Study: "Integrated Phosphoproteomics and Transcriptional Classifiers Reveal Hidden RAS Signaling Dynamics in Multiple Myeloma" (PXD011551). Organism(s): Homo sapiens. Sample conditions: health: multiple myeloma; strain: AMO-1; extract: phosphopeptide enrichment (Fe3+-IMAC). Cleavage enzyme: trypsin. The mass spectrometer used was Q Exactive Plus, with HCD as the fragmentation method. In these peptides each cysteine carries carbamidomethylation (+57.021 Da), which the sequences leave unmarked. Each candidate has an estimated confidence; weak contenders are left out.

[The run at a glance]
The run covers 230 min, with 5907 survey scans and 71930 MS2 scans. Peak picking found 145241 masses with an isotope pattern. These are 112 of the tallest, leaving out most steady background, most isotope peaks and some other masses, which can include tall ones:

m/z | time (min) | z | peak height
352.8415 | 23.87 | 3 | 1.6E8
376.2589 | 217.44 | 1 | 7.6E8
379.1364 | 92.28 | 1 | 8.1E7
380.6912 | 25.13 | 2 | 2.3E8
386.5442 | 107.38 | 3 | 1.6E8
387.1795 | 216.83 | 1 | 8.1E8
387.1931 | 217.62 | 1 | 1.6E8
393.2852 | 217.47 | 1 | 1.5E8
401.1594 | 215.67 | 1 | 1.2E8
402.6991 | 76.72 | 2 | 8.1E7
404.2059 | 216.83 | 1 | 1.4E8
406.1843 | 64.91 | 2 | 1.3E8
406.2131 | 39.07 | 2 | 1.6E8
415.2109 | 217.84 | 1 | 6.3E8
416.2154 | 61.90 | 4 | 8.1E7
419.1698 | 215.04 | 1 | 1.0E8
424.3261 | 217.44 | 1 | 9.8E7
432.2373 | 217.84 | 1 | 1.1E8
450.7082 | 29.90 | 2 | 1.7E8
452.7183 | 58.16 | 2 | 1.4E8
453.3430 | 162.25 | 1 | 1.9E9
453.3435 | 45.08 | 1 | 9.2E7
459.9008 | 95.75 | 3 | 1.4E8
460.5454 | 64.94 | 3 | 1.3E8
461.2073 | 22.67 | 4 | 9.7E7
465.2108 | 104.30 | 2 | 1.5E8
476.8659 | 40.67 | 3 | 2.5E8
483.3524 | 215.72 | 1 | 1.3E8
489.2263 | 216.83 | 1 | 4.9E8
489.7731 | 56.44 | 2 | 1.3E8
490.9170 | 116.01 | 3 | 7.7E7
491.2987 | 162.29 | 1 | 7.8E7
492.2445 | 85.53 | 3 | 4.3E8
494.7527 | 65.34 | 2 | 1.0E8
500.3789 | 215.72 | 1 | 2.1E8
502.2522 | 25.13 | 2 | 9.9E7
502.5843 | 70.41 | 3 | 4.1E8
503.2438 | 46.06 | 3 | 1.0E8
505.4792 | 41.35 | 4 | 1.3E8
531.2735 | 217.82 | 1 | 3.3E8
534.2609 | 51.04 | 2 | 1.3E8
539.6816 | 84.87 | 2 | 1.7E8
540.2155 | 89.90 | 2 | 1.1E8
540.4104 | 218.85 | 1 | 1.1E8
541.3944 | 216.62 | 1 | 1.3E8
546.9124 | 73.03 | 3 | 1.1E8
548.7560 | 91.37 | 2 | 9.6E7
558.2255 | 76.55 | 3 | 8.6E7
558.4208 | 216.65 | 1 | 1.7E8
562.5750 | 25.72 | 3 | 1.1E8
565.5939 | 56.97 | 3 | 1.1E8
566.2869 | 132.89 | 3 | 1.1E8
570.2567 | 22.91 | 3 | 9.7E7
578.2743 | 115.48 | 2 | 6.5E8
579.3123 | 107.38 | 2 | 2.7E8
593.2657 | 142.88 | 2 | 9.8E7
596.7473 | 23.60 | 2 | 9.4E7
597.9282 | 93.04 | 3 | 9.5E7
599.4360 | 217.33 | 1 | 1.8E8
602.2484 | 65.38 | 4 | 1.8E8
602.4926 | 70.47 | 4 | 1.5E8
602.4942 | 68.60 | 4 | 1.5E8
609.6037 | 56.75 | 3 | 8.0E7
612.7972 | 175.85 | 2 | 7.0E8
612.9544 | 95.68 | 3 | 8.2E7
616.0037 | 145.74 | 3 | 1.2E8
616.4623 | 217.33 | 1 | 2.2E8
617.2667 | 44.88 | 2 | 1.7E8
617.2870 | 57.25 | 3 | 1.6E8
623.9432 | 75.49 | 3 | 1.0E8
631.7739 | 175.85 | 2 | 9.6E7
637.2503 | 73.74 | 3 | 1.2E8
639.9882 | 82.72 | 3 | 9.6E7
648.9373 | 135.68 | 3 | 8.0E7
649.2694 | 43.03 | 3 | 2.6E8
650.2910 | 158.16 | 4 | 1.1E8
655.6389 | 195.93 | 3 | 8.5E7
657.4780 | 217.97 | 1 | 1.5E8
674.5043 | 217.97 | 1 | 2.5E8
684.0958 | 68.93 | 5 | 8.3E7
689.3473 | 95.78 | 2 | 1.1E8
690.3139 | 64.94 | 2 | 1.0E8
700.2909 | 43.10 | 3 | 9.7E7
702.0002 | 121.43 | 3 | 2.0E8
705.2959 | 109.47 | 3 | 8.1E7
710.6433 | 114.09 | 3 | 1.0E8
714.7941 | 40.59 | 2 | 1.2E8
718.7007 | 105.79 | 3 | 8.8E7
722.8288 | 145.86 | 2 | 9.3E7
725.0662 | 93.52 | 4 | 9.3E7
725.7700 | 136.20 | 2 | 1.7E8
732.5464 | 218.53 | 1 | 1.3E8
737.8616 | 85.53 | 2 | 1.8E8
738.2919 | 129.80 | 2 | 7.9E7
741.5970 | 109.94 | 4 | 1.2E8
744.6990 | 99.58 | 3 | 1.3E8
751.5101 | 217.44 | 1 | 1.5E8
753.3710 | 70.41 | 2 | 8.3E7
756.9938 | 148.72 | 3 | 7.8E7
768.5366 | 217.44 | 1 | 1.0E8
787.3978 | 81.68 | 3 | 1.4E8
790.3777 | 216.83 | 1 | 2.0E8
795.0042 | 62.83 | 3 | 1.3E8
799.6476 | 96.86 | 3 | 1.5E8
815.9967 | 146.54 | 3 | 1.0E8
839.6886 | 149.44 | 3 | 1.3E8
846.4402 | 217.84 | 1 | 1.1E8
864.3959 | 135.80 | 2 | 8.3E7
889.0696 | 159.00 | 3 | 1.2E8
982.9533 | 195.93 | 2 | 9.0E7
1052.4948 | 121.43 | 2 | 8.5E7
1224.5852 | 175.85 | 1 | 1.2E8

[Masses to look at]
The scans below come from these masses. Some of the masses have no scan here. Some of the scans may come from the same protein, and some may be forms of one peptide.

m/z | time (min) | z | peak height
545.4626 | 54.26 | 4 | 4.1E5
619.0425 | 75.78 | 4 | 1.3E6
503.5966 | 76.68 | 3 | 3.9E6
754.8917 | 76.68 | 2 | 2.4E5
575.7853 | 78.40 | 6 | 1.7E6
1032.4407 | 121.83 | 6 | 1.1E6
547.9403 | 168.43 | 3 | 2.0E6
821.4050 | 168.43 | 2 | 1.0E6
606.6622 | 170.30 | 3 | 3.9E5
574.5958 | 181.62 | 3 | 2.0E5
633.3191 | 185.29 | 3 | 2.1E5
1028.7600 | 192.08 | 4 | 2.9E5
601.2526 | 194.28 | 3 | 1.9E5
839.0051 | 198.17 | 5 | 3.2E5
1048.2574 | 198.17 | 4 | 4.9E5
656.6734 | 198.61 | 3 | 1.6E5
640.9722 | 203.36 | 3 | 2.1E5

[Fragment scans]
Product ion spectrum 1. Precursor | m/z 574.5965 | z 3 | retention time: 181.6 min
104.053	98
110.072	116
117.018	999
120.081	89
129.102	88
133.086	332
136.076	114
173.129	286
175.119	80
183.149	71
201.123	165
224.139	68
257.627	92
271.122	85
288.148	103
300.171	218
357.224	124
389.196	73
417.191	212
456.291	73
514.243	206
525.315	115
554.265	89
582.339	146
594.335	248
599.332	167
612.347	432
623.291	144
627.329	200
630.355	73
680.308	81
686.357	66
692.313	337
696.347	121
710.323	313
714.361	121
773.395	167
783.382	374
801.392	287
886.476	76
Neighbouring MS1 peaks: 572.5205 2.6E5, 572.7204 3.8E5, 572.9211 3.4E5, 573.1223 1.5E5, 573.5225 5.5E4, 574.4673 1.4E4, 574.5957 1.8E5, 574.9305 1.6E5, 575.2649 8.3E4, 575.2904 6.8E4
Candidates, best first:
  MREPLSSISS[+79.9663]VRS[+79.9663]I: fairly high, 85%
  MREPLSSIS[+79.9663]SVRS[+79.9663]I: very low, 10%
The site of the modification is ambiguous.
From: Sphingosine 1-phosphate receptor 4 (S1PR4, O95977)
Peak labels under the best match:
- y4, 554.265
- b2, 288.148
- b3, 417.191
- b4, 514.243
- b4 2+, 257.627
- b5, 627.329
- b6, 714.361
- b7, 801.392
- y2-H3PO4, 201.123
- y3-H3PO4, 357.224
- y4-H3PO4, 456.291
- y5-H3PO4, 623.291
- y6-H3PO4, 710.323
- b2-NH3, 271.122
- b6-H2O, 696.347
- b7-H2O, 783.382
- a3, 389.196
- a5, 599.332
- a7, 773.395
- imm(M), 104.053

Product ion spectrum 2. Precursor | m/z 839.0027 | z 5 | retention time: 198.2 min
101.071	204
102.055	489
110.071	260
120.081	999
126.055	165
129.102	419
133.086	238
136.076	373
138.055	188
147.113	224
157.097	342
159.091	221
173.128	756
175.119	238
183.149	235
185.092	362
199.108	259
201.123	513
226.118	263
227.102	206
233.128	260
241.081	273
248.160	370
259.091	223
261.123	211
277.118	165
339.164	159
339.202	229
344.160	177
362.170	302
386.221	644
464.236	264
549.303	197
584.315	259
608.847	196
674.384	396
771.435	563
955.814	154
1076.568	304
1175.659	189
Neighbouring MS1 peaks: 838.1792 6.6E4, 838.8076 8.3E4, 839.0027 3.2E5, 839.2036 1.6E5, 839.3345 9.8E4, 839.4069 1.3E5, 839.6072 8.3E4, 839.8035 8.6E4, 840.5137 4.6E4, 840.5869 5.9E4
Candidates, best first:
  TVS[+79.9663]S[+79.9663]PIPYTPSPSSSRPISPGLSYASHTVGFTPPTSLTR with an M+1 precursor: very low, 5%
  TVS[+79.9663]SPIPYTPSPSSSRPIS[+79.9663]PGLSYASHTVGFTPPTSLTR with an M+1 precursor: very low, 5%
  TVS[+79.9663]SPIPYTPS[+79.9663]PSSSRPISPGLSYASHTVGFTPPTSLTR with an M+1 precursor: very low, 5%
  TVSS[+79.9663]PIPY[+79.9663]TPSPSSSRPISPGLSYASHTVGFTPPTSLTR with an M+1 precursor: very low, 5%
The site of the modification is ambiguous.
From: Coiled-coil domain-containing protein 6 (CCDC6, Q16204), if the peptide is right
Peak labels under the best match:
- y1, 175.119
- y6, 674.384
- y7, 771.435
- y7 2+, 386.221
- y10, 1076.568
- b2, 201.123
- a2, 173.128
- int(VG-CO), 129.102
- int(VG), 157.097
- int(PS), 185.092
- int(TP), 199.108
- int(PY-CO), 233.128
- int(PY), 261.123
- int(PYT-H2O), 344.160
- int(PYT), 362.170
- imm(H), 110.071
- imm(F), 120.081
- imm(Y), 136.076

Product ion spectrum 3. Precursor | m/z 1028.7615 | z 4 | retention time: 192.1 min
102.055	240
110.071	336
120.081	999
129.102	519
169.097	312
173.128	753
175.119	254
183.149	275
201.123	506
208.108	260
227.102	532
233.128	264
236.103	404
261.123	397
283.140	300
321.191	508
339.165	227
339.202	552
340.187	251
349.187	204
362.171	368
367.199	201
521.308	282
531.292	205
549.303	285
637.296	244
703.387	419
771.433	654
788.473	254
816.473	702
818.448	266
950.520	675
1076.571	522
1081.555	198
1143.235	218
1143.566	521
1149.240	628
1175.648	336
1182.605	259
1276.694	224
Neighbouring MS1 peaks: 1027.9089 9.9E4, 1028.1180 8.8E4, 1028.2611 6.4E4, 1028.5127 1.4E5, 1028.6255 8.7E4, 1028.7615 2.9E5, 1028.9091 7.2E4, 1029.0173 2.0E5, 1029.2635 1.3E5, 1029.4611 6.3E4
Candidates, best first:
  TVSSPIPYTPS[+79.9663]PSSSRPISPGLSYASHTVGFTPPTSLTR with an M+2 precursor: very low, 10%
  TVSS[+79.9663]PIPYTPSPSSSRPISPGLSYASHTVGFTPPTSLTR with an M+2 precursor: very low, 10%
  TVSSPIPYT[+79.9663]PSPSSSRPISPGLSYASHTVGFTPPTSLTR with an M+2 precursor: very low, 5%
  TVSSPIPYTPSPSSSRPIS[+79.9663]PGLSYASHTVGFTPPTSLTR with an M+2 precursor: very low, 5%
The site of the modification is ambiguous.
From: Coiled-coil domain-containing protein 6 (CCDC6, Q16204), if the peptide is right
Peak labels under the best match:
- y1, 175.119
- y7, 771.433
- y10, 1076.571
- y11, 1175.648
- y12, 1276.694
- y32 3+, 1143.566
- b2, 201.123
- a2, 173.128
- int(PYT), 362.171
- imm(H), 110.071
- imm(F), 120.081

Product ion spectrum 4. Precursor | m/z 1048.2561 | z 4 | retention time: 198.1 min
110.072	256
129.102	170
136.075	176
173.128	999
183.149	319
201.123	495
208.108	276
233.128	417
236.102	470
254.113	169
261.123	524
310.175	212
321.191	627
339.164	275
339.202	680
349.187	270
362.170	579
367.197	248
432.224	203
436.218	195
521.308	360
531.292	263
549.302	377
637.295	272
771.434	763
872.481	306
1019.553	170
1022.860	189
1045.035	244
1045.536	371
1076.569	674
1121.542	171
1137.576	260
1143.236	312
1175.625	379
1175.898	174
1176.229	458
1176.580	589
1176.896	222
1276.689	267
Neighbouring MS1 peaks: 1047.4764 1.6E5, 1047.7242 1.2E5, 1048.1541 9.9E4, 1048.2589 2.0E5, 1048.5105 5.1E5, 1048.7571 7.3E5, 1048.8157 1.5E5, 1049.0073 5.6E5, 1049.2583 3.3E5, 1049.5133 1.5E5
Candidates, best first:
  TVSSPIPYTPS[+79.9663]PS[+79.9663]SSRPISPGLSYASHTVGFTPPTSLTR: very low, 10%
  TVS[+79.9663]S[+79.9663]PIPYTPSPSSSRPISPGLSYASHTVGFTPPTSLTR: very low, 5%
  TVSS[+79.9663]PIPYTPSPS[+79.9663]SSRPISPGLSYASHTVGFTPPTSLTR: very low, 5%
  TVSSPIPYT[+79.9663]PSPS[+79.9663]SSRPISPGLSYASHTVGFTPPTSLTR: very low, 5%
The site of the modification is ambiguous.
From: Coiled-coil domain-containing protein 6 (CCDC6, Q16204), if the peptide is right
Peak labels under the best match:
- y7, 771.434
- y8, 872.481
- y9, 1019.553
- y10, 1076.569
- y12, 1276.689
- y20 2+, 1045.035
- b2, 201.123
- a2, 173.128
- int(PYT), 362.170
- imm(H), 110.072
- imm(Y), 136.075
- y20 2+ isotope, 1045.536

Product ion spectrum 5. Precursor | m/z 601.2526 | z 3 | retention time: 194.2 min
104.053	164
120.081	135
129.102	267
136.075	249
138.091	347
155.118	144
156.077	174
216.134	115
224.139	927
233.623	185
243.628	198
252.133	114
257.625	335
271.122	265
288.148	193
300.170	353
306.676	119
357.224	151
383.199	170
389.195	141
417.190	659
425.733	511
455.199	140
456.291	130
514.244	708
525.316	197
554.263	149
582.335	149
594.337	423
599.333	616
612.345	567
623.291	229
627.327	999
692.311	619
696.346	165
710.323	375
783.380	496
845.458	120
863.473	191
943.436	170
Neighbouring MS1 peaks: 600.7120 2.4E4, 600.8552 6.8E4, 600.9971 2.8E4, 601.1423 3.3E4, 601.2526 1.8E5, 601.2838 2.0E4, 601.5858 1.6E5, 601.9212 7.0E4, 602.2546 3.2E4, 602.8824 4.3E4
Candidates, best first:
  MREPLS[+79.9663]SISS[+79.9663]VRS[+79.9663]I: low, 45%
  MREPLSS[+79.9663]ISS[+79.9663]VRS[+79.9663]I: low, 40%
  MREPLS[+79.9663]SIS[+79.9663]SVRS[+79.9663]I: very low, 10%
  MREPLSS[+79.9663]IS[+79.9663]SVRS[+79.9663]I: very low, 5%
The site of the modification is ambiguous.
From: Sphingosine 1-phosphate receptor 4 (S1PR4, O95977)
Peak labels under the best match:
- y3, 455.199
- y4, 554.263
- b2, 288.148
- b3, 417.190
- b4, 514.244
- b4 2+, 257.625
- b5, 627.327
- y3-H3PO4, 357.224
- y4-H3PO4, 456.291
- y5-H3PO4, 623.291
- y6-H3PO4, 710.323
- b2-NH3, 271.122
- b6-H3PO4, 696.346
- b7-H3PO4, 783.380
- a3, 389.195
- a5, 599.333
- int(REP), 383.199
- imm(M), 104.053

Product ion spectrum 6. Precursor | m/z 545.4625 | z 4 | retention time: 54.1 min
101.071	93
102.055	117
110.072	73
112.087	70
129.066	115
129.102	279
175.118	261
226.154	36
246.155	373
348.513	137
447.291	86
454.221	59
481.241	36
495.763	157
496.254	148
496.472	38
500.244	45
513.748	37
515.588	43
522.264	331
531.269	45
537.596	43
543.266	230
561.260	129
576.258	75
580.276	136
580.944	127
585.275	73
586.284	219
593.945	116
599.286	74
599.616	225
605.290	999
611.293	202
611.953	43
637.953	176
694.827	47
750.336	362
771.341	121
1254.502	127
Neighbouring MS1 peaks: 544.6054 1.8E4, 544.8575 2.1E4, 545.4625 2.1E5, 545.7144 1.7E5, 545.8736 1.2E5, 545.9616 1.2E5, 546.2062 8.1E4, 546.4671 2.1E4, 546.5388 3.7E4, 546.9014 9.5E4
Candidates, best first: unassigned

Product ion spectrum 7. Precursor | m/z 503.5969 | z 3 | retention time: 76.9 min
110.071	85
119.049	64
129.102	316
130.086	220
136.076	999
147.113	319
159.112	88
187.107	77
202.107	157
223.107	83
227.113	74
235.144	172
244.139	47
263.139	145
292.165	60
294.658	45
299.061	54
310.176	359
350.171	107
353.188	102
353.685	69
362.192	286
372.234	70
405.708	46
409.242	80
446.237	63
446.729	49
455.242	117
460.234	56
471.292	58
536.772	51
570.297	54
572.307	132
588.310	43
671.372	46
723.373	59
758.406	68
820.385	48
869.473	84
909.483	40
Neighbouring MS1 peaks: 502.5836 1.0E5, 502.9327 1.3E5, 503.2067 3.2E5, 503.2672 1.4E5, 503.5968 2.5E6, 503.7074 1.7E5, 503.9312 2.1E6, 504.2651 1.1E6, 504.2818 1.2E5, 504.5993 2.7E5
Candidates, best first:
  SRKESYSVYVYK: high, 99%
From: Histone H2B type 1-D (H2BC5, P58876) (or a close relative)
Peak labels:
- y1, 147.113
- y2, 310.176
- y3, 409.242
- y4, 572.307
- y5, 671.372
- y6, 758.406
- b2, 244.139
- b3, 372.234
- b5, 588.310
- b5 2+, 294.658
- y1-H2O, 129.102
- y1-NH3, 130.086
- y2-H2O, 292.165
- b2-NH3, 227.113
- b5-H2O, 570.297
- b7-H2O, 820.385
- b8-H2O 2+, 460.234
- int(SV-CO), 159.112
- int(SV), 187.107
- int(VY-CO), 235.144
- int(VY), 263.139
- int(YSV), 350.171
- imm(Y), 136.076

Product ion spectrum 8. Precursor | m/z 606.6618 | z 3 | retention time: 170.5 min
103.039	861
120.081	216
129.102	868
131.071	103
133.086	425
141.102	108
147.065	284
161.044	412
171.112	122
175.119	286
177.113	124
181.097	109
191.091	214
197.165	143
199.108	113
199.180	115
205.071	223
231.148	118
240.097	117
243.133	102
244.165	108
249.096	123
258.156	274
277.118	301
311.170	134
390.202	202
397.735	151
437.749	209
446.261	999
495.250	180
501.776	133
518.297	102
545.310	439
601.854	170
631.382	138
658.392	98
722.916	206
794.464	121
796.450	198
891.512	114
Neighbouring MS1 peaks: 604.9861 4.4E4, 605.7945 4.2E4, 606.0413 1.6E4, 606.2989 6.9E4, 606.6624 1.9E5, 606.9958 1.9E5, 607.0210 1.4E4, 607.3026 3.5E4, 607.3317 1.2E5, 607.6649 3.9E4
Candidates, best first:
  KFELLPTPPLS[+79.9663]PSRR: fairly high, 90%
  KFELLPTPPLSPS[+79.9663]RR: very low, 5%
The site of the modification is ambiguous.
From: Myc proto-oncogene protein (MYC, P01106)
Peak labels under the best match:
- y1, 175.119
- y4 2+, 258.156
- y8 2+, 495.250
- b4, 518.297
- b5, 631.382
- y7-H3PO4, 794.464
- y7-H3PO4 2+, 397.735
- y8-H3PO4, 891.512
- y8-H3PO4 2+, 446.261
- y10-H3PO4 2+, 545.310
- y11-H3PO4 2+, 601.854
- y12-H3PO4 2+, 658.392
- y13-H3PO4 2+, 722.916
- y14-H3PO4 2+, 796.450
- int(FEL), 390.202
- imm(F), 120.081

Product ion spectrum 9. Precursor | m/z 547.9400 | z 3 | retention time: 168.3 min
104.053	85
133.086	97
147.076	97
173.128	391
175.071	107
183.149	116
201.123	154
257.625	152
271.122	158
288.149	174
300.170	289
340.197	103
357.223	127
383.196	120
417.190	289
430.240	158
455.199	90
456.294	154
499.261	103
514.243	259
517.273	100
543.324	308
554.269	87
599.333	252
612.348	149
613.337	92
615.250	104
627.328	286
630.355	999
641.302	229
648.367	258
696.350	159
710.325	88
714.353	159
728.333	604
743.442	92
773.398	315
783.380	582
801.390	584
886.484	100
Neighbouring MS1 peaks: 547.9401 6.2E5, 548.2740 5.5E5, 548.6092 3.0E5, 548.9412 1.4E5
Against scan 1, this peptide measures about 79.97 Da lighter. Recurring here: scan 1's b2, b3, b4, b4 2+, b5, b6, b7 and y4.
Candidates, best first:
  MREPLSSISSVRS[+79.9663]I: high, 99%
From: Sphingosine 1-phosphate receptor 4 (S1PR4, O95977)
Peak labels:
- y3, 455.199
- y4, 554.269
- y5, 641.302
- y6, 728.333
- b2, 288.149
- b3, 417.190
- b4, 514.243
- b4 2+, 257.625
- b5, 627.328
- b6, 714.353
- b7, 801.390
- y2-H3PO4, 201.123
- y3-H3PO4, 357.223
- y4-H3PO4, 456.294
- y5-H3PO4, 543.324
- y6-H3PO4, 630.355
- y6-H2O, 710.325
- y7-H3PO4, 743.442
- b2-NH3, 271.122
- b6-H2O, 696.350
- b7-H2O, 783.380
- a5, 599.333
- a7, 773.398
- int(SS-CO), 147.076
- int(SS), 175.071
- int(SSVR), 430.240
- imm(M), 104.053

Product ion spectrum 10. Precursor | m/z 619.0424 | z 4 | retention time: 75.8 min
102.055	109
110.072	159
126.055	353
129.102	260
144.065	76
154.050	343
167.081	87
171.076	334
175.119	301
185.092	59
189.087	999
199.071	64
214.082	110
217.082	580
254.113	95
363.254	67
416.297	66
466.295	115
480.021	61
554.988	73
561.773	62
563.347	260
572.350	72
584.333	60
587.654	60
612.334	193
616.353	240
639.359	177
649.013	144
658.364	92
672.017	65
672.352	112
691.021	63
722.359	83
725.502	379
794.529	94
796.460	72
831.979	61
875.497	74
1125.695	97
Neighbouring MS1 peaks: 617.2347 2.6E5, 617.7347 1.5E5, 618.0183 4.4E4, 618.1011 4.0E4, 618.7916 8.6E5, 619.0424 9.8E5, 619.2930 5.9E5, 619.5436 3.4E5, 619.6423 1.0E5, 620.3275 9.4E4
Candidates, best first:
  SESGS[+79.9663]PSAGGHSKPPHS[+79.9663]PLVLKR with an M+1 precursor: medium, 80%
  SES[+79.9663]GSPSAGGHSKPPHS[+79.9663]PLVLKR with an M+1 precursor: very low, 10%
The site of the modification is ambiguous.
From: Myc proto-oncogene protein (MYC, P01106)
Peak labels under the best match:
- y1, 175.119
- y3, 416.297
- y6, 725.502
- y6 2+, 363.254
- y10 2+, 612.334
- y16 3+, 587.654
- y18 3+, 649.013
- b2, 217.082
- y7-H3PO4, 794.529
- y8-H3PO4 2+, 466.295
- y10-H3PO4, 1125.695
- y10-H3PO4 2+, 563.347
- y15-H3PO4 2+, 796.460
- y16-H3PO4 2+, 831.979
- y17-H3PO4 2+, 875.497
- b2-H2O, 199.071
- a2, 189.087
- int(PS-H2O), 167.081
- int(PS), 185.092
- imm(E), 102.055
- imm(H), 110.072

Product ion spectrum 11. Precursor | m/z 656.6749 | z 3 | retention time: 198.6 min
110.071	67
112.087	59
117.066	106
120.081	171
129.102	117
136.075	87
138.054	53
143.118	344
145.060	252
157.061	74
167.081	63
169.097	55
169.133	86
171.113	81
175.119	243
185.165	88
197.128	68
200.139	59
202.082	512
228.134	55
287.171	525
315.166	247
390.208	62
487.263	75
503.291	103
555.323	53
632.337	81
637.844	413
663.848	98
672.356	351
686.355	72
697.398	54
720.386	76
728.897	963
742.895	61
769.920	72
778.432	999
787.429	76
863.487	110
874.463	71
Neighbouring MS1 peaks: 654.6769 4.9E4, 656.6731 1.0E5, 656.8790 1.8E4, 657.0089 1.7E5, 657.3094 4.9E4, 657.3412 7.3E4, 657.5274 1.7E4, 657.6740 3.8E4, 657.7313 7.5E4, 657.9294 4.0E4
Candidates, best first:
  SGGIVIS[+79.9663]PFRLEELTNR: fairly high, 90%
From: Coiled-coil domain-containing protein 6 (CCDC6, Q16204)
Peak labels:
- y1, 175.119
- y3, 390.208
- y4, 503.291
- y5, 632.337
- y7, 874.463
- y10 2+, 637.844
- b2, 145.060
- b3, 202.082
- b4, 315.166
- y11-H3PO4 2+, 672.356
- y12-H3PO4 2+, 728.897
- y13-H3PO4 2+, 778.432
- y15-H3PO4 2+, 863.487
- b11-H3PO4 2+, 555.323
- a2, 117.066
- a4, 287.171
- int(GI-CO), 143.118
- int(GI), 171.113
- int(GGI), 228.134
- imm(R-NH3), 112.087
- imm(F), 120.081

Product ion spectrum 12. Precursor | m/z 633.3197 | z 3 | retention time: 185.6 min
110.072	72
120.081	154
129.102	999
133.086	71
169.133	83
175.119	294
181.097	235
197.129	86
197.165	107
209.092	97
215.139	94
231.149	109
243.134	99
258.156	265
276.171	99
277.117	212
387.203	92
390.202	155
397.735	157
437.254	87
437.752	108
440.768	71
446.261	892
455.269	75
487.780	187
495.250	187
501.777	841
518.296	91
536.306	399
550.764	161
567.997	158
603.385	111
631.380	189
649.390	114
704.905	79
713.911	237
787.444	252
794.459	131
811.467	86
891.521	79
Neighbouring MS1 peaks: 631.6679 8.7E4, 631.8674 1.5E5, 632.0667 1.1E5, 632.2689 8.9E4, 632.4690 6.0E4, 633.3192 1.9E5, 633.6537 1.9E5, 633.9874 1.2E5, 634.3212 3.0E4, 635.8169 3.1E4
Compared with scan 8, the neutral mass is about 79.97 Da heavier. Recurring here: scan 8's b4, b5, y1, y4 2+ and y8 2+.
Candidates, best first:
  KFELLPT[+79.9663]PPLS[+79.9663]PSRR: fairly high, 95%
From: Myc proto-oncogene protein (MYC, P01106)
Peak labels:
- y1, 175.119
- y4 2+, 258.156
- y8 2+, 495.250
- b2, 276.171
- b4, 518.296
- b5, 631.380
- y7-H3PO4, 794.459
- y7-H3PO4 2+, 397.735
- y8-H3PO4, 891.521
- y8-H3PO4 2+, 446.261
- b3-H2O, 387.203
- b7-H3PO4, 811.467
- a5, 603.385
- int(FEL), 390.202
- imm(F), 120.081

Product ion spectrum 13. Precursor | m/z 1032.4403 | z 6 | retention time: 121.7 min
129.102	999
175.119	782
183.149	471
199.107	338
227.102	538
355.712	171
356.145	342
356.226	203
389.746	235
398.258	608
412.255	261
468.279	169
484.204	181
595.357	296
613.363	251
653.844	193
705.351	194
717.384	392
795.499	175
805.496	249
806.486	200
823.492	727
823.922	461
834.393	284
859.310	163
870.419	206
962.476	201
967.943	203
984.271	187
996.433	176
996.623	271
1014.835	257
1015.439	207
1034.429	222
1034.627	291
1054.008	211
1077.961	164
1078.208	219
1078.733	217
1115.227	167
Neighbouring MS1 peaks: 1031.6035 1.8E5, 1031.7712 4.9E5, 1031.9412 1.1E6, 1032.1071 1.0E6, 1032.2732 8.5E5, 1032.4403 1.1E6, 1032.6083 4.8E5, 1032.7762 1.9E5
Candidates, best first: unknown

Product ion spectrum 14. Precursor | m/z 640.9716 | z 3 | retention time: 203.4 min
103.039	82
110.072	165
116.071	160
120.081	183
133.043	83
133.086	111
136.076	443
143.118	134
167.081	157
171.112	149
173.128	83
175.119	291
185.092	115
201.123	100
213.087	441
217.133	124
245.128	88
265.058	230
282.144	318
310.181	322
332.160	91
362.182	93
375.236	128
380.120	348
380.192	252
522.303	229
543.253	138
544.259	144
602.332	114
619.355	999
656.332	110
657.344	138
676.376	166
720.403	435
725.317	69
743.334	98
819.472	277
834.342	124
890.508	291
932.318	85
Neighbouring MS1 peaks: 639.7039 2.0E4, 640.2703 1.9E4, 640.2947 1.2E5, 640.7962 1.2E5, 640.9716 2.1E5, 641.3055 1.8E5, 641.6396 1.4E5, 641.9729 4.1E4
Candidates, best first:
  SGLCS[+79.9663]PSYVAVTPFSLR: medium, 75%
  S[+79.9663]GLCSPSYVAVTPFSLR: very low, 10%
  SGLCSPS[+79.9663]YVAVTPFSLR: very low, 10%
The site of the modification is ambiguous.
From: Myc proto-oncogene protein (MYC, P01106)
Peak labels under the best match:
- y1, 175.119
- y3, 375.236
- y4, 522.303
- y5, 619.355
- y5 2+, 310.181
- y6, 720.403
- y7, 819.472
- y8, 890.508
- b8, 932.318
- y5-NH3, 602.332
- b8-H3PO4, 834.342
- int(GL-CO), 143.118
- int(PS-H2O), 167.081
- int(GL), 171.112
- int(VT-CO), 173.128
- int(PS), 185.092
- int(VT), 201.123
- int(PF-CO), 217.133
- int(PF), 245.128
- int(S[+79.9663]P), 265.058
- int(PFS), 332.160
- imm(F), 120.081
- imm(C(cam)), 133.043
- imm(Y), 136.076

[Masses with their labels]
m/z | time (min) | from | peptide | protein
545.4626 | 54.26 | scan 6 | not assigned | -
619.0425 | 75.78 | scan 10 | SESGS[+79.9663]PSAGGHSKPPHS[+79.9663]PLVLKR with an M+1 precursor (site uncertain) | MYC
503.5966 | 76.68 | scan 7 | SRKESYSVYVYK | H2BC5 (or a close relative)
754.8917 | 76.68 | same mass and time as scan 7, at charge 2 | SRKESYSVYVYK | H2BC5 (or a close relative)
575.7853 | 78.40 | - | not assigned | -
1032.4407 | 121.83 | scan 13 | not assigned | -
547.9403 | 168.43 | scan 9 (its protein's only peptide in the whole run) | MREPLSSISSVRS[+79.9663]I | S1PR4 (rests on one peptide)
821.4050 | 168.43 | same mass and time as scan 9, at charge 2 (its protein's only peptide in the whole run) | MREPLSSISSVRS[+79.9663]I | S1PR4 (rests on one peptide)
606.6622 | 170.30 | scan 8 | KFELLPTPPLS[+79.9663]PSRR (site uncertain) | MYC
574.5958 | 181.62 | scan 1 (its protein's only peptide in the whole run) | MREPLSSISS[+79.9663]VRS[+79.9663]I (site uncertain) | S1PR4 (rests on one peptide)
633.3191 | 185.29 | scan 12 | KFELLPT[+79.9663]PPLS[+79.9663]PSRR | MYC
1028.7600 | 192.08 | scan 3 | TVSSPIPYTPS[+79.9663]PSSSRPISPGLSYASHTVGFTPPTSLTR with an M+2 precursor (only a guess) | CCDC6, if the peptide is right
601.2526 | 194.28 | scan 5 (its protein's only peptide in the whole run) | MREPLS[+79.9663]SISS[+79.9663]VRS[+79.9663]I (site uncertain) | S1PR4 (rests on one peptide)
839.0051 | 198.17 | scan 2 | TVS[+79.9663]S[+79.9663]PIPYTPSPSSSRPISPGLSYASHTVGFTPPTSLTR with an M+1 precursor (only a guess) | CCDC6, if the peptide is right
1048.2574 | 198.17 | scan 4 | TVSSPIPYTPS[+79.9663]PS[+79.9663]SSRPISPGLSYASHTVGFTPPTSLTR (only a guess) | CCDC6, if the peptide is right
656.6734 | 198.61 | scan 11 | SGGIVIS[+79.9663]PFRLEELTNR | CCDC6
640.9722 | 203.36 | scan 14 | SGLCS[+79.9663]PSYVAVTPFSLR (site uncertain) | MYC

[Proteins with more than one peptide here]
- Scans 8, 10, 12 and 14: 3 peptides of Myc proto-oncogene protein (MYC, P01106). These scans cover residues 67-98 and 292-314 of its 454 residues.